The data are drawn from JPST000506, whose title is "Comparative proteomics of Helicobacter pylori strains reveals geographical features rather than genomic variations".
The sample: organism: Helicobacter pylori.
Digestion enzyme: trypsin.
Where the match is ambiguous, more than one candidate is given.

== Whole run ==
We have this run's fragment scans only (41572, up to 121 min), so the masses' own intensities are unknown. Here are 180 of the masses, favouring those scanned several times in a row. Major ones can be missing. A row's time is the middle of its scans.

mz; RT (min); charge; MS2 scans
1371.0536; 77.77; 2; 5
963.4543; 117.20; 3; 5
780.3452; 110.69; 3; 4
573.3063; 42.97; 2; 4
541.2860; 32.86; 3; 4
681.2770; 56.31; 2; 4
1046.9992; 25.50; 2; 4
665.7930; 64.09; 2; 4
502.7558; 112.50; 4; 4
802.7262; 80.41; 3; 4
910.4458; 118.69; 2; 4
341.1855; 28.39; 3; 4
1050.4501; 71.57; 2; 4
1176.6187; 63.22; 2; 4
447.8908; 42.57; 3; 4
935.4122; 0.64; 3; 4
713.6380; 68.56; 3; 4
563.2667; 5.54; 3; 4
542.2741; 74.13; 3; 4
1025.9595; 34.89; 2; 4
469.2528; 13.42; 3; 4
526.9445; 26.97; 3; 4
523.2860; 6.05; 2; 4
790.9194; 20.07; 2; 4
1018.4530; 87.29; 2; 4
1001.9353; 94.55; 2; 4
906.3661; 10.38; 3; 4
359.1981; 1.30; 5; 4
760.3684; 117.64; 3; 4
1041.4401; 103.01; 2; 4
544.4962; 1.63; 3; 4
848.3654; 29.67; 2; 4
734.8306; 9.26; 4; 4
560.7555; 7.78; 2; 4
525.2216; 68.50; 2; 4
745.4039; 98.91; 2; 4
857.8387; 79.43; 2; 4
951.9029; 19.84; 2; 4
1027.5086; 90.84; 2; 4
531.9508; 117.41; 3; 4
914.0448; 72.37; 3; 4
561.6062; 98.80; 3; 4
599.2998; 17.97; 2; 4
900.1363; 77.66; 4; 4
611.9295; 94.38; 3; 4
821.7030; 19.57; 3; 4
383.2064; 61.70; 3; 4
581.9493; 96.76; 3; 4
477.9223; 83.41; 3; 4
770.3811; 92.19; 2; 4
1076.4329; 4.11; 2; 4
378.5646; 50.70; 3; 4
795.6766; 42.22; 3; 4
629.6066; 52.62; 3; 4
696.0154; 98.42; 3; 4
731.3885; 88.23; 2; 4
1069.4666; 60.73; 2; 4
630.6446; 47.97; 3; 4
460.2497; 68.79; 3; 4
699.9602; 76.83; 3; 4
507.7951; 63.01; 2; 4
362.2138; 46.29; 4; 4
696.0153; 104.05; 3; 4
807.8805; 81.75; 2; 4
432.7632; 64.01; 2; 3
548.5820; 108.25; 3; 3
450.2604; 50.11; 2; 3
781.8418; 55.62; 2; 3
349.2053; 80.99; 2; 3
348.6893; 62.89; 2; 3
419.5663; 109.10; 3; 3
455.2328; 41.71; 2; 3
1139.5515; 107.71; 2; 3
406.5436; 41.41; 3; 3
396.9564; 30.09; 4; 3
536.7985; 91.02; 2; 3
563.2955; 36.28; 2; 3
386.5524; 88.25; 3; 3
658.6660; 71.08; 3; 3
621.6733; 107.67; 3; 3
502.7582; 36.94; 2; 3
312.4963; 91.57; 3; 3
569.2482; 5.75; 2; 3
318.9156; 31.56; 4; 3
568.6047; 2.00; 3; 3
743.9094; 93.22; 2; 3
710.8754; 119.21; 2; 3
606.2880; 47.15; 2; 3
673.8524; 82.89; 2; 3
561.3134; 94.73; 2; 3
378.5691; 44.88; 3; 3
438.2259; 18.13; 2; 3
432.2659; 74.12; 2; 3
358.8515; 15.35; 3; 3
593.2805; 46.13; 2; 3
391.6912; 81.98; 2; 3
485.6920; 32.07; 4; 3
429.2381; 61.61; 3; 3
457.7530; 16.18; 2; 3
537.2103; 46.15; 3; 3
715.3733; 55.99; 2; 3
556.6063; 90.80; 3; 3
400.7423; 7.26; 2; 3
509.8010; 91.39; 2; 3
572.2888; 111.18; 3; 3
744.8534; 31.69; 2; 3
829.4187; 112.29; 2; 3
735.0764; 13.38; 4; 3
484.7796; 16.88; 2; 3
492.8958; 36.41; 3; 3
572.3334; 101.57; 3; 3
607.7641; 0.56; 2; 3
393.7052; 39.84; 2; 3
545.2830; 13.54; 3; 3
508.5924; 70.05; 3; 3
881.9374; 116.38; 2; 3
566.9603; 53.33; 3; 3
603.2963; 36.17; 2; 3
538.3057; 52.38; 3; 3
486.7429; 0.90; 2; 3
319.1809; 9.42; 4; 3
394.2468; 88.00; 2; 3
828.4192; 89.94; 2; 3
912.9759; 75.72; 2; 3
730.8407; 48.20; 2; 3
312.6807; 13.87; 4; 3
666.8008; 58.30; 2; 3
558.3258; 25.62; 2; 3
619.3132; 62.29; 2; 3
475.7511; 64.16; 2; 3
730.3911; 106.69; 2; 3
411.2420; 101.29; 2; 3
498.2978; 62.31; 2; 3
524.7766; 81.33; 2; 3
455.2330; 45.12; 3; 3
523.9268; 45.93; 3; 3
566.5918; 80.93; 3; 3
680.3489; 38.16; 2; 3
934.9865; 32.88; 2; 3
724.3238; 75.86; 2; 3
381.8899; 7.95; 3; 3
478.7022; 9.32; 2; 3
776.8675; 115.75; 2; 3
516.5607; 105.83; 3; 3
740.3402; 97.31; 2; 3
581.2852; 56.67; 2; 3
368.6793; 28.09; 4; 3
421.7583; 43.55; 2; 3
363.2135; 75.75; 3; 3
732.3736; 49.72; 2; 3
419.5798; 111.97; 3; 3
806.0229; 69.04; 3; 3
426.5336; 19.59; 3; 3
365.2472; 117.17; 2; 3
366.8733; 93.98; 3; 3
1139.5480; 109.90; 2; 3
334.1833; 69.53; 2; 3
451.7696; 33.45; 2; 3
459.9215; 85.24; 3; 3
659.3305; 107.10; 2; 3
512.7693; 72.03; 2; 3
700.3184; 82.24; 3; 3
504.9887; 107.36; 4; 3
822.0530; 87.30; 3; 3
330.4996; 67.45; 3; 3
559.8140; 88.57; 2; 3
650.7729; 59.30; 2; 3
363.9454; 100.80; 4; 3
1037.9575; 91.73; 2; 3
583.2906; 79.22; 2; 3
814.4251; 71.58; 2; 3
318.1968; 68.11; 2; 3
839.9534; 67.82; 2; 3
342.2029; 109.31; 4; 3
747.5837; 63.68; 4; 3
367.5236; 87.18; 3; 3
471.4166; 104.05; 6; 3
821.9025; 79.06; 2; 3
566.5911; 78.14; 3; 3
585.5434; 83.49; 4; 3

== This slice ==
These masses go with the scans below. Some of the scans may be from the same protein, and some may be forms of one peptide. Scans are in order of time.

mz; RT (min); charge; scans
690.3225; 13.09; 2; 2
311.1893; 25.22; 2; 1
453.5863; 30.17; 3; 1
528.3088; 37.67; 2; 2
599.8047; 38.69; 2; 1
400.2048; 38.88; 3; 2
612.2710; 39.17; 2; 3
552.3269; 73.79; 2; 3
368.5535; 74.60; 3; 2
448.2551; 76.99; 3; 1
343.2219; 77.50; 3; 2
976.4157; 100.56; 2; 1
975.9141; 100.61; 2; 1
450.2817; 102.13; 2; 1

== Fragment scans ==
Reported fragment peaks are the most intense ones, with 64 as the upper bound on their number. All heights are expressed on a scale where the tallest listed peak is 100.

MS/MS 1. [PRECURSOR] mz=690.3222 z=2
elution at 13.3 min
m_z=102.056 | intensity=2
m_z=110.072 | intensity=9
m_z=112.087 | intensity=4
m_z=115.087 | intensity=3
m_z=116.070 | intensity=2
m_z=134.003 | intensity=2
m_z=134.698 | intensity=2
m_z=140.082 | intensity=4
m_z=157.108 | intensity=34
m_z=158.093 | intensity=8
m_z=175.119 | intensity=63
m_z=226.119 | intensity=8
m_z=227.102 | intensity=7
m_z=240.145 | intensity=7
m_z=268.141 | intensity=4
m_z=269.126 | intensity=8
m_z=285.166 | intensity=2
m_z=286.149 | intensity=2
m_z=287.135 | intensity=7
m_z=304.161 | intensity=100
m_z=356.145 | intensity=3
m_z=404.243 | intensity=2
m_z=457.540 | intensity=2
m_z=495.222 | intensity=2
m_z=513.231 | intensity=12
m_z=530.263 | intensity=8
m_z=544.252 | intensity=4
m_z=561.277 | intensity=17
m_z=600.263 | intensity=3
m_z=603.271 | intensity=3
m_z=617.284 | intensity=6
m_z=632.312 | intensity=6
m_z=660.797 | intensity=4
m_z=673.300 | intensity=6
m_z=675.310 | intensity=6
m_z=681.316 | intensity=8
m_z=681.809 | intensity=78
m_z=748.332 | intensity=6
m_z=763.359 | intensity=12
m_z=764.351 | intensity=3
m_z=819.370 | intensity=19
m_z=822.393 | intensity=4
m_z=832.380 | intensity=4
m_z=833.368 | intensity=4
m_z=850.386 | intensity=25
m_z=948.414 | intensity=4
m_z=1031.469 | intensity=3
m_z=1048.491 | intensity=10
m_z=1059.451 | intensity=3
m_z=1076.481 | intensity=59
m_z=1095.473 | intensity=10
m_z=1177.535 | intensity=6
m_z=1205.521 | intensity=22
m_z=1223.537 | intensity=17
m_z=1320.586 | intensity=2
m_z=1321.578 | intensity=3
Assignments:
| m/z | ion |
|---|---|
| 102.06 | imm(E) |
| 112.09 | imm(R-NH3) |
| 157.11 | y1-H2O |
| 158.09 | y1-NH3 |
| 175.12 | y1 |
| 227.10 | int PE |
| 268.14 | b2-NH3 |
| 285.17 | b2 |
| 286.15 | y2-H2O |
| 287.14 | y2-NH3 |
| 304.16 | y2 |
| 356.15 | int PEE |
| 404.24 | a3 |
| 513.23 | y4-NH3 |
| 530.26 | y4 |
| 544.25 | b4-NH3 |
| 561.28 | b4 |
| 600.26 | y5-NH3 |
| 603.27 | b10 2+ |
| 617.28 | y5 |
| 632.31 | b5 |
| 681.32 | precursor-H2O 2+ |
| 681.81 | precursor-NH3 2+ |
| 748.33 | y6 |
| 763.36 | b6 |
| 819.37 | y7 |
| 822.39 | a7 |
| 832.38 | b7-H2O |
| 833.37 | b7-NH3 |
| 850.39 | b7 |
| 948.41 | y8 |
| 1048.49 | a9 |
| 1059.45 | b9-NH3 |
| 1076.48 | b9 |
| 1095.47 | y9 |
| 1177.54 | a10 |
| 1205.52 | b10 |
| 1223.54 | y10 |
Likeliest peptide: RQFEAMSPEER, probability 0.99
Source protein: OorB subunit of 2-oxoglutarate:acceptor oxidoreductase (oorB, O68229)

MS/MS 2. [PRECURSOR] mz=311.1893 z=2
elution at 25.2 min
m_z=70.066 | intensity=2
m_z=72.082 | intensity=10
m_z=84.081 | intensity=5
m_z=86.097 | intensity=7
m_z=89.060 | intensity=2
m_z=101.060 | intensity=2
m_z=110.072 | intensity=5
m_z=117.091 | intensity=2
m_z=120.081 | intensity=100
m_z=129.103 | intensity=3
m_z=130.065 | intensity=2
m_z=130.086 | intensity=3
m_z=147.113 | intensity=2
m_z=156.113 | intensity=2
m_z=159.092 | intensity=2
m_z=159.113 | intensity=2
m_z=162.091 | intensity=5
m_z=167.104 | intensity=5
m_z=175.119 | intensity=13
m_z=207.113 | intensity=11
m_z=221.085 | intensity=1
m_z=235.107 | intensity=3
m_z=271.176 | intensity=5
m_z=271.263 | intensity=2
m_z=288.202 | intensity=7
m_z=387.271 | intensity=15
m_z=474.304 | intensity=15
Assignments: no assignments
Likeliest peptide: no confident match

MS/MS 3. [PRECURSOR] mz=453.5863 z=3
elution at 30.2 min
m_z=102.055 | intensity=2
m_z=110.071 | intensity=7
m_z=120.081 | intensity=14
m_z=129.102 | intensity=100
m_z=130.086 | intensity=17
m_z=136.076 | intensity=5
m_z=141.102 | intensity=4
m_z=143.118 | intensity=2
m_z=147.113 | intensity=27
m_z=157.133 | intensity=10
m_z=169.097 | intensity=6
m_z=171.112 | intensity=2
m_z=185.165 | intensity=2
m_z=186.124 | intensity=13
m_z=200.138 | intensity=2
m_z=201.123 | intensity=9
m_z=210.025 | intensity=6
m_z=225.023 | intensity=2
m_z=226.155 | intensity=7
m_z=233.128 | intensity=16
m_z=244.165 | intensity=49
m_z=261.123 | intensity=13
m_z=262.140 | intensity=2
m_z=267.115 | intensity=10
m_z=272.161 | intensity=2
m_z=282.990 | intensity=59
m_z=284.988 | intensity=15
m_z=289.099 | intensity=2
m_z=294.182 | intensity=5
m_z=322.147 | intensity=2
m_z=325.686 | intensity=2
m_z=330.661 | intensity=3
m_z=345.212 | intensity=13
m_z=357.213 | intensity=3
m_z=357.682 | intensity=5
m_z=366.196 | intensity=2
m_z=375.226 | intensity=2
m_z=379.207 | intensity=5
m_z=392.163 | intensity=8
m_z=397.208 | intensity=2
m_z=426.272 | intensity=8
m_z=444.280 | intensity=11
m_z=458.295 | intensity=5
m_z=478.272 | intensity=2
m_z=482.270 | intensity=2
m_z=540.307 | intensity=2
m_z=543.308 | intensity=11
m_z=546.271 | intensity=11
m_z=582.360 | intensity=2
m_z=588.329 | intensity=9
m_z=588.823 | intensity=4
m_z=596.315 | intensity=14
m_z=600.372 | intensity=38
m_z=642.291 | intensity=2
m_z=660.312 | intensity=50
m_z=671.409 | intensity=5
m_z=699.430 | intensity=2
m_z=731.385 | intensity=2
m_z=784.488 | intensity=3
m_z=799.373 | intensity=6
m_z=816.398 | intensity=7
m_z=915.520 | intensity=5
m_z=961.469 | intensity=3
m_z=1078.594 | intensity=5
Assignments:
| m/z | ion |
|---|---|
| 102.06 | imm(E) |
| 129.10 | y1-H2O |
| 130.09 | y1-NH3 |
| 147.11 | y1 |
| 226.16 | y2-H2O |
| 244.17 | y2 |
| 322.15 | b5-NH3 2+ |
| 330.66 | b5 2+ |
| 345.21 | y3 |
| 357.21 | int GVVT |
| 426.27 | y4-H2O |
| 444.28 | y4 |
| 482.27 | b4-CH4SO |
| 546.27 | b4 |
| 582.36 | y6-H2O |
| 596.32 | b5-CH4SO |
| 600.37 | y6 |
| 660.31 | b5 |
| 799.37 | b7-NH3 |
| 816.40 | b7 |
Likeliest peptide: M[Oxidation]RLENVGVVTPK, probability 0.99
Source protein: NADH-quinone oxidoreductase subunit D (nuoD, Q9ZJW4)
Probably mixed in: GKPYMLKPALDK/3 at m/z 454.26, with b2 186.12, y2 262.14, y3 375.23, y6 671.41, y7 784.49, y9 1078.59

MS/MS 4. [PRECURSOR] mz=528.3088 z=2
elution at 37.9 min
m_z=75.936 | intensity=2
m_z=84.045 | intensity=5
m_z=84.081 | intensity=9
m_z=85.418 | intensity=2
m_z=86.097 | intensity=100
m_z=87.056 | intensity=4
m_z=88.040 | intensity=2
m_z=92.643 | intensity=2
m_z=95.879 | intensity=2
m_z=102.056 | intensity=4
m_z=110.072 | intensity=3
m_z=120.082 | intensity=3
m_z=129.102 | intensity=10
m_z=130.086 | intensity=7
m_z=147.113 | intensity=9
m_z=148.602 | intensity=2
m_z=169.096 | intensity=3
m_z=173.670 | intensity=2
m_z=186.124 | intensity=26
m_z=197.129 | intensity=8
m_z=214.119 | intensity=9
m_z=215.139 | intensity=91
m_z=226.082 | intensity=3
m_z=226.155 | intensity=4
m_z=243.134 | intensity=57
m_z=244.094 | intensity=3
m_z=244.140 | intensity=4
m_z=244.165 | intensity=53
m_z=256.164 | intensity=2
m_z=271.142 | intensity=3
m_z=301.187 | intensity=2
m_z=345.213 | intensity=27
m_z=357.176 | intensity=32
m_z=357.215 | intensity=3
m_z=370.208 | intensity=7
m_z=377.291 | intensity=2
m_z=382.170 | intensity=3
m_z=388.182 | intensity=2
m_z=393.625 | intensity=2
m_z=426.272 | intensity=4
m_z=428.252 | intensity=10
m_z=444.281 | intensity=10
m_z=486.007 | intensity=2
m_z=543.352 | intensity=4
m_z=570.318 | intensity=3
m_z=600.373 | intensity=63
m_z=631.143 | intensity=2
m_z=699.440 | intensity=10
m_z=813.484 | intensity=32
Against scan 3, this peptide measures about 303.13 Da lighter. Recurring here: that scan's y1, y2, y3, y4 and y6. Moved by the same mass: scan 3's b4 to 243.13 (b2 here), b5 to 357.18 (b3 here).
Assignments:
| m/z | ion |
|---|---|
| 84.05 | imm(E-H2O) |
| 84.08 | imm(K-NH3) |
| 86.10 | imm(L/I) |
| 87.06 | imm(N) |
| 102.06 | imm(E) |
| 129.10 | y1-H2O |
| 130.09 | y1-NH3 |
| 147.11 | y1 |
| 186.12 | int NV-CO |
| 214.12 | int NV |
| 215.14 | a2 |
| 226.08 | int EN-H2O |
| 226.16 | y2-H2O |
| 243.13 | b2 |
| 244.09 | int EN |
| 244.17 | y2 |
| 256.16 | int VGV |
| 271.14 | int NVG |
| 345.21 | y3 |
| 357.18 | b3 |
| 357.22 | int GVVT |
| 370.21 | int NVGV |
| 426.27 | y4-H2O |
| 444.28 | y4 |
| 543.35 | y5 |
| 600.37 | y6 |
| 699.44 | y7 |
| 813.48 | y8 |
Likeliest peptide: LENVGVVTPK, probability 0.99
Source protein: NADH-quinone oxidoreductase subunit D (nuoD, Q9ZJW4)

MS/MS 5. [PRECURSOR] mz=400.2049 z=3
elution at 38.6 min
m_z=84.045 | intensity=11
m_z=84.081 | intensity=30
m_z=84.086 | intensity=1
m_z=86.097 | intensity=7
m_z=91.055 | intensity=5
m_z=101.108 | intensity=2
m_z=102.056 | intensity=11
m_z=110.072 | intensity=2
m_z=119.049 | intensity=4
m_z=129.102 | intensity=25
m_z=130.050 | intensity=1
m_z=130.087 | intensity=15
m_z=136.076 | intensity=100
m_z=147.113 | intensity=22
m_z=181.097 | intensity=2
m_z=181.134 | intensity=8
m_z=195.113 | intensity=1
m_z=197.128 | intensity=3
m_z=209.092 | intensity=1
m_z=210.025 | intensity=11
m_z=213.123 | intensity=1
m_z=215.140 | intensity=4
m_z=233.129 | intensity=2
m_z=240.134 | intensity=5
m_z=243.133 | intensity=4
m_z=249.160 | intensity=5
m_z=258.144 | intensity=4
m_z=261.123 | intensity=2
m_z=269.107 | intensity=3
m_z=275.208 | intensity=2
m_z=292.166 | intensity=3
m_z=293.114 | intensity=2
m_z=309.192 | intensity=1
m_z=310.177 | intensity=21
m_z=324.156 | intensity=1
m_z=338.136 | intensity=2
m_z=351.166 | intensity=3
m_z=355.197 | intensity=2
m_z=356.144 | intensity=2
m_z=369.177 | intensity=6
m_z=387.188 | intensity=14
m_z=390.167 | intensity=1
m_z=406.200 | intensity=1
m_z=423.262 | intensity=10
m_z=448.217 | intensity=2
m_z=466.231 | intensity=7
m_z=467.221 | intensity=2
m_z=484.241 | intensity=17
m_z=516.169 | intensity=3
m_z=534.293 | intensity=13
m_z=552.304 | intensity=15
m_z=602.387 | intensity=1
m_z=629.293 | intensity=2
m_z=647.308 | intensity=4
Assignments:
| m/z | ion |
|---|---|
| 84.05 | imm(E-H2O) |
| 84.08 | imm(K-NH3) |
| 86.10 | imm(L/I) |
| 101.11 | a1 |
| 102.06 | imm(E) |
| 129.10 | y1-H2O |
| 130.09 | y1-NH3 |
| 136.08 | imm(Y) |
| 147.11 | y1 |
| 215.14 | int EL-CO |
| 233.13 | int PY-CO |
| 240.13 | b2-H2O |
| 243.13 | int EL |
| 258.14 | b2 |
| 261.12 | int PY |
| 292.17 | y2-H2O |
| 293.11 | int YE |
| 310.18 | y2 |
| 324.16 | b5 2+ |
| 338.14 | int EEP-H2O |
| 356.14 | int EEP |
| 369.18 | b3-H2O |
| 387.19 | b3 |
| 390.17 | int EPY |
| 406.20 | int YEL |
| 423.26 | y3 |
| 466.23 | b4-H2O |
| 484.24 | b4 |
| 534.29 | y4-H2O |
| 552.30 | y4 |
| 629.29 | b5-H2O |
| 647.31 | b5 |
Likeliest peptide: KEEPYELYK, probability 0.99
Source protein: NADH-quinone oxidoreductase subunit D (nuoD, Q9ZJW4)

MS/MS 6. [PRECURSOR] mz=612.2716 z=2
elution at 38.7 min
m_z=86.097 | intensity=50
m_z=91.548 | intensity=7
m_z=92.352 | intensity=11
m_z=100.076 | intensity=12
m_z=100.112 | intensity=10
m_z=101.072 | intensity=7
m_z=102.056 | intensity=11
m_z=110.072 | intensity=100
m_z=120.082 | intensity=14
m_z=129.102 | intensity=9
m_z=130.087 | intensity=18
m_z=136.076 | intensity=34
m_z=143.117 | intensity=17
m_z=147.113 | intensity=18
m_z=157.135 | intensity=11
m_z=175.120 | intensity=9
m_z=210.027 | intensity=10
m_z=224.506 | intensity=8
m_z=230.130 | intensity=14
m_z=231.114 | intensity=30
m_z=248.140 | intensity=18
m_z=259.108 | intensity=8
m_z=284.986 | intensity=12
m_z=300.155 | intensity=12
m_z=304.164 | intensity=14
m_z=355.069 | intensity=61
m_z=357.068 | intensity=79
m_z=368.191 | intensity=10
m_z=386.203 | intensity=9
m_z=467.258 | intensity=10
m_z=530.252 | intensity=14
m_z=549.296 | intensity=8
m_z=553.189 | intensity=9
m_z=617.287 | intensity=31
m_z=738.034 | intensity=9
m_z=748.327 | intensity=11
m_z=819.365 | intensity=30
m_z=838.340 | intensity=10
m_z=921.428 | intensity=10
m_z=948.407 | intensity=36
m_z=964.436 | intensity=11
Compared with scan 1, this peptide measures about 156.10 Da lighter. Recurring here: that scan's y1, y2, y4, y5, y6, y7 and y8.
Assignments:
| m/z | ion |
|---|---|
| 101.07 | a1 |
| 102.06 | imm(E) |
| 120.08 | imm(F) |
| 175.12 | y1 |
| 248.14 | a2 |
| 259.11 | b2-NH3 |
| 304.16 | y2 |
| 530.25 | y4 |
| 617.29 | y5 |
| 748.33 | y6 |
| 819.37 | y7 |
| 948.41 | y8 |
Likeliest peptide: QFEAMSPEER, probability 0.99
Source protein: OorB subunit of 2-oxoglutarate:acceptor oxidoreductase (oorB, O68229)

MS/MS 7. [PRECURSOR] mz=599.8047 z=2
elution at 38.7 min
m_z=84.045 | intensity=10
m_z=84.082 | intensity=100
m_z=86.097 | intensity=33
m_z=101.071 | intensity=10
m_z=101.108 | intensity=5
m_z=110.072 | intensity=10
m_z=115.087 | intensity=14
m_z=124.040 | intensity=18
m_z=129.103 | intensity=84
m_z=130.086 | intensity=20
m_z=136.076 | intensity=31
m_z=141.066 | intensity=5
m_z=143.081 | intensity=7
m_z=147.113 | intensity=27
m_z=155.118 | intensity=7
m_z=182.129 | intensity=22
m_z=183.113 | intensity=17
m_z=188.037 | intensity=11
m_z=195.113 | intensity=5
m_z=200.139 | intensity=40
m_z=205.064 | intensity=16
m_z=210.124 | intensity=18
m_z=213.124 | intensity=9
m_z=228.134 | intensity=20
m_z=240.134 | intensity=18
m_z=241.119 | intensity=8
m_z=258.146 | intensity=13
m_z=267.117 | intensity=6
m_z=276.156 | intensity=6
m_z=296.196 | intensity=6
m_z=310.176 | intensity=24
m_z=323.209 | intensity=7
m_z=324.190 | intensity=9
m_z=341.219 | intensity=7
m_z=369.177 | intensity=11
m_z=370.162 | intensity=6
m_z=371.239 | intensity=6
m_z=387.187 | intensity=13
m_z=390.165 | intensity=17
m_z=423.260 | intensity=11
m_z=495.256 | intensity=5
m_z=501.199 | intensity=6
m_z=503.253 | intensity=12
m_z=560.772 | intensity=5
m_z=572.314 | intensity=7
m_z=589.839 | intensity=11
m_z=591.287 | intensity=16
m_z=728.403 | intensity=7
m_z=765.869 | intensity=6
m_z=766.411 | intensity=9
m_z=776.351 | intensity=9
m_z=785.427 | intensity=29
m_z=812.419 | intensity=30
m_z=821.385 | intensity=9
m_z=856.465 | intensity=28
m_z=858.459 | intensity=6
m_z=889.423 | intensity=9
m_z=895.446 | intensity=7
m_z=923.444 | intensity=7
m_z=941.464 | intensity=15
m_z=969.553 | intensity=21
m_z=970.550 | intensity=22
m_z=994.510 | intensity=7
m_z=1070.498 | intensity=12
The same neutral mass as scan 5, in a different charge state and at about the same time. Shared peaks include scan 5's b2, b3, y1, y2 and y3.
Assignments:
| m/z | ion |
|---|---|
| 84.05 | imm(E-H2O) |
| 84.08 | imm(K-NH3) |
| 86.10 | imm(L/I) |
| 101.11 | a1 |
| 129.10 | y1-H2O |
| 130.09 | y1-NH3 |
| 136.08 | imm(Y) |
| 147.11 | y1 |
| 240.13 | b2-H2O |
| 241.12 | b2-NH3 |
| 258.15 | b2 |
| 310.18 | y2 |
| 369.18 | b3-H2O |
| 370.16 | b3-NH3 |
| 387.19 | b3 |
| 390.17 | int EPY |
| 423.26 | y3 |
| 503.25 | int PYEL |
| 591.29 | precursor-NH3 2+ |
| 776.35 | b6 |
| 812.42 | y6 |
| 889.42 | b7 |
| 923.44 | y7-H2O |
| 941.46 | y7 |
| 1070.50 | y8 |
Likeliest peptide: KEEPYELYK, probability 0.99
Source protein: NADH-quinone oxidoreductase subunit D (nuoD, Q9ZJW4)
Probably mixed in: QVIAGGVNSPVR/2 at m/z 598.84, with b2 228.13, b3 341.22, y3 371.24, y5 572.31, y7 728.40, y8 785.43, y9 856.47, y10 969.55

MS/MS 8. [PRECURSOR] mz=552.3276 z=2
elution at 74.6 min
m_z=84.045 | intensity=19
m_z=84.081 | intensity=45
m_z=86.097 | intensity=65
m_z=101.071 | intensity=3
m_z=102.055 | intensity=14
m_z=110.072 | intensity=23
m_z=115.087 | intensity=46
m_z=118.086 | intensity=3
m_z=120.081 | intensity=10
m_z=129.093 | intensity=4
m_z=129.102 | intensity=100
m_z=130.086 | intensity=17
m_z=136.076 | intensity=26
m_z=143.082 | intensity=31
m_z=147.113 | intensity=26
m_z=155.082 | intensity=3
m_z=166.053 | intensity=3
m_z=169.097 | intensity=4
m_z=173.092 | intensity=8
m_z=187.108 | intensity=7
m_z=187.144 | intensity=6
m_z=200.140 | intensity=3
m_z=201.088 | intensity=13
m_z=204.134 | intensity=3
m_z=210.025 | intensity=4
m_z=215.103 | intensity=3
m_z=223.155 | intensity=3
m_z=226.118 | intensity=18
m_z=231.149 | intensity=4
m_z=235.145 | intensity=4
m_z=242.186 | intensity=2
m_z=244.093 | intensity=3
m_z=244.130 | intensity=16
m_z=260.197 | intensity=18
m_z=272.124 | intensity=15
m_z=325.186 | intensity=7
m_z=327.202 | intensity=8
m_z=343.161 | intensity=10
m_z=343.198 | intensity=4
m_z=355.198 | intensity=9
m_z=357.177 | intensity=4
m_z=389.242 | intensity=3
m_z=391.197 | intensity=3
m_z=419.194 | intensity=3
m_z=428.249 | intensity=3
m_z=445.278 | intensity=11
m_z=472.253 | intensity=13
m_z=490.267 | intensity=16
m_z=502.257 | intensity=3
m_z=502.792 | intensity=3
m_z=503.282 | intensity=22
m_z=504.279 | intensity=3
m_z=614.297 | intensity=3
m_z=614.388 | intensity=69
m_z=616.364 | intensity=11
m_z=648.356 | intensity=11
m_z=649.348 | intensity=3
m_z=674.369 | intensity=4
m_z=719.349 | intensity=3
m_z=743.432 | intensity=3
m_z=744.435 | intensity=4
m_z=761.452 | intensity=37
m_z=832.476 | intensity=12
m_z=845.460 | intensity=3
Assignments:
| m/z | ion |
|---|---|
| 84.08 | imm(K-NH3) |
| 86.10 | imm(L/I) |
| 120.08 | imm(F) |
| 129.10 | y1-H2O |
| 130.09 | y1-NH3 |
| 147.11 | y1 |
| 187.11 | a2 |
| 215.10 | b2 |
| 242.19 | y2-H2O |
| 260.20 | y2 |
| 325.19 | b3-H2O |
| 343.20 | b3 |
| 355.20 | int PTGV |
| 391.20 | int DKF |
| 445.28 | y8 2+ |
| 472.25 | b4-H2O |
| 490.27 | b4 |
| 502.79 | y9 2+ |
| 614.39 | y6 |
| 744.44 | y7-NH3 |
| 761.45 | y7 |
Likeliest peptide: VDKFPTGVLK, probability 0.99
Source protein: OorB subunit of 2-oxoglutarate:acceptor oxidoreductase (oorB, O68229)

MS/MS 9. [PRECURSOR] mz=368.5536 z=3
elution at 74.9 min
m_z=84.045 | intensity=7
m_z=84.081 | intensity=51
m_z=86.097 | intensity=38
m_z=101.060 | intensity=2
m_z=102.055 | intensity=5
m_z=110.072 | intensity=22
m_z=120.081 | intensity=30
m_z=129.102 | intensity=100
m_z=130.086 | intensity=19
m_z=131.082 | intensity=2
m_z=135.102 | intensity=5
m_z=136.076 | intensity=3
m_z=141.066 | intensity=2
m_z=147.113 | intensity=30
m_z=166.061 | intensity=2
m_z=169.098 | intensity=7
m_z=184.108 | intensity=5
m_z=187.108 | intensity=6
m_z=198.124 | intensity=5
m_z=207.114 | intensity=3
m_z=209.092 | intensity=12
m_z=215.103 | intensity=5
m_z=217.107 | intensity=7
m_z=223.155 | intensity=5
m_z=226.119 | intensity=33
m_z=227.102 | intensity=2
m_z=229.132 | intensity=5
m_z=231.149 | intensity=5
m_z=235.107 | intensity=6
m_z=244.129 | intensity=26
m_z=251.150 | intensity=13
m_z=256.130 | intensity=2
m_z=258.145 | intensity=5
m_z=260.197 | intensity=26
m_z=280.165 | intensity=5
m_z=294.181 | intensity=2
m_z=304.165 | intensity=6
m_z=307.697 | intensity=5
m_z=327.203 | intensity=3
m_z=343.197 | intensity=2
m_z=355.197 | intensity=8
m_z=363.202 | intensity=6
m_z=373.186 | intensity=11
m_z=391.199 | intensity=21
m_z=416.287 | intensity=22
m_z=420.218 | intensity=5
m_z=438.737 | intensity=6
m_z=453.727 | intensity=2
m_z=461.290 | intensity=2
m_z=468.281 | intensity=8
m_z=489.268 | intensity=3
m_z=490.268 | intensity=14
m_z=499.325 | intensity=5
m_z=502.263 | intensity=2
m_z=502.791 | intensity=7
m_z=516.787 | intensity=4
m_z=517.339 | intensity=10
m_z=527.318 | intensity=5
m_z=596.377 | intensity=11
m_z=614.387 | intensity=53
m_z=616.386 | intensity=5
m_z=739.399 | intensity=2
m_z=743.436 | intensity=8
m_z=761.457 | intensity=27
The same neutral mass as scan 8, at another charge and at about the same time. Recurring here: that scan's b2, b3, b4, y1, y2, y6, y7 and y9 2+.
Assignments:
| m/z | ion |
|---|---|
| 84.08 | imm(K-NH3) |
| 86.10 | imm(L/I) |
| 120.08 | imm(F) |
| 129.10 | y1-H2O |
| 130.09 | y1-NH3 |
| 147.11 | y1 |
| 187.11 | a2 |
| 215.10 | b2 |
| 244.13 | int DK |
| 256.13 | int PTG |
| 258.15 | int TGV |
| 260.20 | y2 |
| 307.70 | y6 2+ |
| 343.20 | b3 |
| 355.20 | int PTGV |
| 391.20 | int DKF |
| 416.29 | y4 |
| 468.28 | int PTGVL |
| 490.27 | b4 |
| 499.33 | y5-H2O |
| 502.79 | y9 2+ |
| 517.34 | y5 |
| 596.38 | y6-H2O |
| 614.39 | y6 |
| 761.46 | y7 |
Likeliest peptide: VDKFPTGVLK, probability 0.99
Source protein: OorB subunit of 2-oxoglutarate:acceptor oxidoreductase (oorB, O68229)

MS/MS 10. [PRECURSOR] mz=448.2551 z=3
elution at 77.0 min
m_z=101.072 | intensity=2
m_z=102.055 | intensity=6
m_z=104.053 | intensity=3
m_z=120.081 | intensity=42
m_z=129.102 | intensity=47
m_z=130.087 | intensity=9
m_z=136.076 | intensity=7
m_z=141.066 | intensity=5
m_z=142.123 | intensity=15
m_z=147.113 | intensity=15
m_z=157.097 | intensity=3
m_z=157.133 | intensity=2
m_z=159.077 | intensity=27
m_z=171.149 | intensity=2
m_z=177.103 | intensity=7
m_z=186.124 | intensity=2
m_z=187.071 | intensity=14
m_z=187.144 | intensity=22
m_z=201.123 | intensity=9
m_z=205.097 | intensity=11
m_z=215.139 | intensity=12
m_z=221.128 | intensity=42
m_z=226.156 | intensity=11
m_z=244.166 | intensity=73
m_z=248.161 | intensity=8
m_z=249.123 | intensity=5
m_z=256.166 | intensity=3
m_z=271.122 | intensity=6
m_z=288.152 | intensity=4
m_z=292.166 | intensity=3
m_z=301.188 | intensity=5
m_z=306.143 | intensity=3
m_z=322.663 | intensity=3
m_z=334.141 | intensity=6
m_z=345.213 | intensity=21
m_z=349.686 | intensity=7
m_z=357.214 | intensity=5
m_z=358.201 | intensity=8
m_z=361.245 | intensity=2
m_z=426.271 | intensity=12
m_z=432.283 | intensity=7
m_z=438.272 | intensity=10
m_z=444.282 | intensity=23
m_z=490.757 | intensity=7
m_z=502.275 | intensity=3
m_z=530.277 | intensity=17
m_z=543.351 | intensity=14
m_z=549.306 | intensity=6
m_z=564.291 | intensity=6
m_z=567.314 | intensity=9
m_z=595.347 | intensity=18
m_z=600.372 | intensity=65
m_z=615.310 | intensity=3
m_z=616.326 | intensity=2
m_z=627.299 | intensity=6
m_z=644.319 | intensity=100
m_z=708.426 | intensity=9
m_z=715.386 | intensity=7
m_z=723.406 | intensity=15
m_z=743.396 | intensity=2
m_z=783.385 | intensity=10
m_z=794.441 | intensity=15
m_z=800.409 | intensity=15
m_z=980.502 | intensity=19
Against scan 3, this peptide measures about 15.99 Da lighter. Recurring here: that scan's y1, y2, y3, y4 and y6. Moved by the same mass, divided by the ion's charge: that scan's b4 to 530.28, b5 to 644.32, b5 2+ to 322.66, b7 to 800.41.
Assignments:
| m/z | ion |
|---|---|
| 102.06 | imm(E) |
| 104.05 | imm(M) |
| 129.10 | y1-H2O |
| 130.09 | y1-NH3 |
| 147.11 | y1 |
| 157.10 | int VG |
| 201.12 | int VT |
| 226.16 | y2-H2O |
| 244.17 | y2 |
| 256.17 | int VGV |
| 271.12 | b2-NH3 |
| 288.15 | b2 |
| 322.66 | b5 2+ |
| 345.21 | y3 |
| 357.21 | int GVVT |
| 426.27 | y4-H2O |
| 444.28 | y4 |
| 530.28 | b4 |
| 543.35 | y5 |
| 600.37 | y6 |
| 616.33 | a5 |
| 627.30 | b5-NH3 |
| 644.32 | b5 |
| 783.39 | b7-NH3 |
| 800.41 | b7 |
Likeliest peptide: MRLENVGVVTPK, probability 0.99
Source protein: NADH-quinone oxidoreductase subunit D (nuoD, Q9ZJW4)
Probably mixed in: DAIYALTK/2 at m/z 447.75, with b2 187.07, y2 248.16, y3 361.25, y4 432.28, y5 595.35, y6 708.43

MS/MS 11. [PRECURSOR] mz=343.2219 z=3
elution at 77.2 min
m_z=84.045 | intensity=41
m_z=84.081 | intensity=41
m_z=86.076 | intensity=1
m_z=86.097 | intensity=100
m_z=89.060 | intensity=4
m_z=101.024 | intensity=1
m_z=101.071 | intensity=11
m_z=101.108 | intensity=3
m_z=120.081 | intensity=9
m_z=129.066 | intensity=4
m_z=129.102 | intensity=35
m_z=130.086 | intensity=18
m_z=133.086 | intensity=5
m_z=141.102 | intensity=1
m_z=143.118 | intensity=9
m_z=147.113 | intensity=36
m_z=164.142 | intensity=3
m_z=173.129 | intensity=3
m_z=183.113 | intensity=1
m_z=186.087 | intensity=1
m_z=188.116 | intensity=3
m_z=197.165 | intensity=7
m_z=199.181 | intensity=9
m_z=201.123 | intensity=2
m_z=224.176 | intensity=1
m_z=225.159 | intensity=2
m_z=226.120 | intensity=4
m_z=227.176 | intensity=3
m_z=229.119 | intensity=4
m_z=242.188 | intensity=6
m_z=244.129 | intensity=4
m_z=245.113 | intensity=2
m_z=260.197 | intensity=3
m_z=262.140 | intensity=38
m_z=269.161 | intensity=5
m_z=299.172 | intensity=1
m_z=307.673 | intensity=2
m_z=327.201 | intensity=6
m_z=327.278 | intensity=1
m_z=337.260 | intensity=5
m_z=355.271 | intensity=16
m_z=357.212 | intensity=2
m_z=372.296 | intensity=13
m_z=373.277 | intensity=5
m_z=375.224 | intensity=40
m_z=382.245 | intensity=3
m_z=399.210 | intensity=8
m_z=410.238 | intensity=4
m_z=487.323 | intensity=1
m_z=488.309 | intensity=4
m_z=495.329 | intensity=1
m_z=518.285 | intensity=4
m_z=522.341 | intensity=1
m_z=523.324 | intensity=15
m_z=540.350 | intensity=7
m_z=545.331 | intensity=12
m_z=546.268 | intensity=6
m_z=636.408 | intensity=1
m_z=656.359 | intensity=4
Assignments:
| m/z | ion |
|---|---|
| 84.05 | imm(Q-NH3) |
| 84.08 | imm(K-NH3) |
| 86.10 | imm(L/I) |
| 101.07 | imm(Q) |
| 101.11 | a1 |
| 129.10 | y1-H2O |
| 130.09 | y1-NH3 |
| 147.11 | y1 |
| 186.09 | int QG |
| 188.12 | y3 2+ |
| 199.18 | int LI-CO |
| 201.12 | int LD-CO |
| 224.18 | b2-H2O |
| 225.16 | b2-NH3 |
| 227.18 | int LI |
| 229.12 | int LD |
| 242.19 | b2 |
| 244.13 | y2-H2O |
| 245.11 | y2-NH3 |
| 262.14 | y2 |
| 299.17 | int IQG |
| 327.28 | a3 |
| 337.26 | b3-H2O |
| 355.27 | b3 |
| 357.21 | y3-H2O |
| 375.22 | y3 |
| 488.31 | y4 |
| 522.34 | b5-H2O |
| 523.32 | b5-NH3 |
| 540.35 | b5 |
| 545.33 | y5 |
| 636.41 | b6-NH3 |
| 656.36 | y6-NH3 |
Likeliest peptide: KLIQGLLDK, probability 0.99
Source protein: NADH-quinone oxidoreductase subunit D (nuoD, Q9ZJW4)

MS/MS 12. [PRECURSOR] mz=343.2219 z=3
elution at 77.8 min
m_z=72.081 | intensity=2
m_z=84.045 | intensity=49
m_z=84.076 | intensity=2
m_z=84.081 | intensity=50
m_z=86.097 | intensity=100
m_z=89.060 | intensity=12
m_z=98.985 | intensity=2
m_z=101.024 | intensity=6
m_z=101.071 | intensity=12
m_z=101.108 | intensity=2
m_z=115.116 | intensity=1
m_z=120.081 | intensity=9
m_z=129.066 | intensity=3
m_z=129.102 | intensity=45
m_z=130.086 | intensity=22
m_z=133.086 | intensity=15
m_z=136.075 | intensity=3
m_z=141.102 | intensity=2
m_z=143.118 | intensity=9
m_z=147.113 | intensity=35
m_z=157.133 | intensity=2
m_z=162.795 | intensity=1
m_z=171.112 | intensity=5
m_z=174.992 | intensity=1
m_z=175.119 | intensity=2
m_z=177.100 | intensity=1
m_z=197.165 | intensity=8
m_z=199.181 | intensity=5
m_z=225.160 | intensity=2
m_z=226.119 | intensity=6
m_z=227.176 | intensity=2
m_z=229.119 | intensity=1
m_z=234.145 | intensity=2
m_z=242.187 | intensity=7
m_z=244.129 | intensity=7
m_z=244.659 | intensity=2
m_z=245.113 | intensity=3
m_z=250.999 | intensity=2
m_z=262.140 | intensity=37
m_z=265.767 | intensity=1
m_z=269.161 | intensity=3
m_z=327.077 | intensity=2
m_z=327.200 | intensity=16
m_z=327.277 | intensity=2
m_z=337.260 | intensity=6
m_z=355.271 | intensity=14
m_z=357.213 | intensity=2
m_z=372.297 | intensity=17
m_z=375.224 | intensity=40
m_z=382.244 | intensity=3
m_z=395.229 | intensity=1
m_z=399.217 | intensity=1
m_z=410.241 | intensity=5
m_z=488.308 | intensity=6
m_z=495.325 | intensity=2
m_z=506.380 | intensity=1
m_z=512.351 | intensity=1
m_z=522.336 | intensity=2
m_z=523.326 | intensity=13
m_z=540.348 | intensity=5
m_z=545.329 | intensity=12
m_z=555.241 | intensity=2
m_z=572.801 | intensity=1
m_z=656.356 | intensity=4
The same precursor as scan 11. The peaks in common include that scan's b2, b3, b5, y1, y2, y3, y4 and y5.
Assignments:
| m/z | ion |
|---|---|
| 84.05 | imm(Q-NH3) |
| 84.08 | imm(K-NH3) |
| 86.10 | imm(L/I) |
| 101.07 | imm(Q) |
| 101.11 | a1 |
| 129.10 | y1-H2O |
| 130.09 | y1-NH3 |
| 143.12 | int GL-CO |
| 147.11 | y1 |
| 171.11 | int GL |
| 199.18 | int LI-CO |
| 225.16 | b2-NH3 |
| 227.18 | int LI |
| 229.12 | int LD |
| 242.19 | b2 |
| 244.13 | y2-H2O |
| 244.66 | y4 2+ |
| 245.11 | y2-NH3 |
| 262.14 | y2 |
| 327.28 | a3 |
| 337.26 | b3-H2O |
| 355.27 | b3 |
| 357.21 | y3-H2O |
| 375.22 | y3 |
| 488.31 | y4 |
| 522.34 | b5-H2O |
| 523.33 | b5-NH3 |
| 540.35 | b5 |
| 545.33 | y5 |
| 656.36 | y6-NH3 |
Likeliest peptide: KLIQGLLDK, probability 0.99
Source protein: NADH-quinone oxidoreductase subunit D (nuoD, Q9ZJW4)

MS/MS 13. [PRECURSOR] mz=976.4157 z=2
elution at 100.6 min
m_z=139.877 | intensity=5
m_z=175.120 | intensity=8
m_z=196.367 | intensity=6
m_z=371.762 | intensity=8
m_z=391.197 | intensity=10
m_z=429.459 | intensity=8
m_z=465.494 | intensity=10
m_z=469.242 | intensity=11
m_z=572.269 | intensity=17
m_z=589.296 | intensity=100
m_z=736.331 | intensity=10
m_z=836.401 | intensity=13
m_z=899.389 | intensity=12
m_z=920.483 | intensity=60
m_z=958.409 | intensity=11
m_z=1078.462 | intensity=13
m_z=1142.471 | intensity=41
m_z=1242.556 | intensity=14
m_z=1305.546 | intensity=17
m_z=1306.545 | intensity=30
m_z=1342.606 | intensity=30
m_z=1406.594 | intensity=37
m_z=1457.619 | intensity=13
Assignments:
| m/z | ion |
|---|---|
| 175.12 | y1 |
| 391.20 | y3 |
| 572.27 | y5-NH3 |
| 589.30 | y5 |
| 736.33 | y6 |
| 899.39 | y7 |
| 1305.55 | y10 |
| 1306.55 | y10 isotope |
| 1406.59 | y11 |
Likeliest peptide: LGENMTYNEYM[Oxidation]PTTDR at M+1, probability 0.99
Source protein: NADH-quinone oxidoreductase subunit D (nuoD, Q9ZJW4)

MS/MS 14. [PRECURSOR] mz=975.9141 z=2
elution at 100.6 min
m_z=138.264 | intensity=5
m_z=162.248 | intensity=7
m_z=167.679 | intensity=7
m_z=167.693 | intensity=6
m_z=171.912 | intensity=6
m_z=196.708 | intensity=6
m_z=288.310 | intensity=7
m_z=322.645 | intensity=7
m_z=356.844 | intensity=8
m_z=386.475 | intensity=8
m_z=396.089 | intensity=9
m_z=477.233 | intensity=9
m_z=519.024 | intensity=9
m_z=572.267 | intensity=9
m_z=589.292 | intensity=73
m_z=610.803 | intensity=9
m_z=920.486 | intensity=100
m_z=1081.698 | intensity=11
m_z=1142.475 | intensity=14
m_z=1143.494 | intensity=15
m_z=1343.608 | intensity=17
Assignments:
| m/z | ion |
|---|---|
| 572.27 | y5-NH3 |
| 589.29 | y5 |
| 1142.48 | y9 |
Likeliest peptide: LGENMTYNEYM[Oxidation]PTTDR, probability 0.60
Source protein: NADH-quinone oxidoreductase subunit D (nuoD, Q9ZJW4), if the peptide is right

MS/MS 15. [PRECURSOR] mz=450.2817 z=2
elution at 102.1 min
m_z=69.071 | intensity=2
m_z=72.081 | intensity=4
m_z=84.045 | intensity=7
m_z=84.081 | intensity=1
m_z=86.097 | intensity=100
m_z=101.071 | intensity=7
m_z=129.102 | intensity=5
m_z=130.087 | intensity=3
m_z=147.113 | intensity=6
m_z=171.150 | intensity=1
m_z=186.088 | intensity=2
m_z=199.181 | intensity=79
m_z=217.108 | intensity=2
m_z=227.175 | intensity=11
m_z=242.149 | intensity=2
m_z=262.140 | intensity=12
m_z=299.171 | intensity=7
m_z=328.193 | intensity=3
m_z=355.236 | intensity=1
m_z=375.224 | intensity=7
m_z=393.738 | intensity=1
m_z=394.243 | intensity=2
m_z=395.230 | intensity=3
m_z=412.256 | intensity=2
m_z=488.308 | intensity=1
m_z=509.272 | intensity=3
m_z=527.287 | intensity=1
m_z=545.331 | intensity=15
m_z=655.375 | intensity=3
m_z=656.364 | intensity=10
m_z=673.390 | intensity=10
Compared with scan 11, this peptide measures about 128.10 Da lighter. Shared peaks include that scan's y1, y2, y3, y4 and y5. Shifted by that mass: that scan's b3 to 227.18 (b2 here), b5 to 412.26 (b4 here).
Assignments:
| m/z | ion |
|---|---|
| 84.05 | imm(Q-NH3) |
| 84.08 | imm(K-NH3) |
| 86.10 | imm(L/I) |
| 101.07 | imm(Q) |
| 129.10 | y1-H2O |
| 130.09 | y1-NH3 |
| 147.11 | y1 |
| 186.09 | int QG |
| 199.18 | a2 |
| 227.18 | b2 |
| 242.15 | int IQ |
| 262.14 | y2 |
| 299.17 | int IQG |
| 328.19 | y6-H2O 2+ |
| 355.24 | b3 |
| 375.22 | y3 |
| 393.74 | y7 2+ |
| 394.24 | b4-H2O |
| 395.23 | b4-NH3 |
| 412.26 | b4 |
| 488.31 | y4 |
| 545.33 | y5 |
| 655.38 | y6-H2O |
| 656.36 | y6-NH3 |
| 673.39 | y6 |
Likeliest peptide: LIQGLLDK, probability 0.99
Source protein: NADH-quinone oxidoreductase subunit D (nuoD, Q9ZJW4)

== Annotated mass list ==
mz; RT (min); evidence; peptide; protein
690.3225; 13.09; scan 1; RQFEAMSPEER; oorB
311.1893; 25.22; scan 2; unassigned; -
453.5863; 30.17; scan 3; M[Oxidation]RLENVGVVTPK; nuoD
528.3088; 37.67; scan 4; LENVGVVTPK; nuoD
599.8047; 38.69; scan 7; KEEPYELYK; nuoD
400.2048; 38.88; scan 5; KEEPYELYK; nuoD
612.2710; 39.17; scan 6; QFEAMSPEER; oorB
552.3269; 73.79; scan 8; VDKFPTGVLK; oorB
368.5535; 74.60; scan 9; VDKFPTGVLK; oorB
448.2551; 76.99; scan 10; MRLENVGVVTPK; nuoD
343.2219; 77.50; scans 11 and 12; KLIQGLLDK; nuoD
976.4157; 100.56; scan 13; LGENMTYNEYM[Oxidation]PTTDR at M+1; nuoD
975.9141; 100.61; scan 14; LGENMTYNEYM[Oxidation]PTTDR (uncertain); nuoD, if the peptide is right
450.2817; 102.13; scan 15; LIQGLLDK; nuoD

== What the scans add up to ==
- Scans 1, 6, 8 and 9: 3 peptides of OorB subunit of 2-oxoglutarate:acceptor oxidoreductase (oorB, O68229). These scans cover residues 231-251 of its 274 residues.
- Scans 3, 4, 5, 7, 10, 11, 12, 13 and 15: 6 peptides of NADH-quinone oxidoreductase subunit D (nuoD, Q9ZJW4). These scans cover residues 67-82, 200-208, 214-225 and 248-256 of its 409 residues. Scan 14 may belong here too.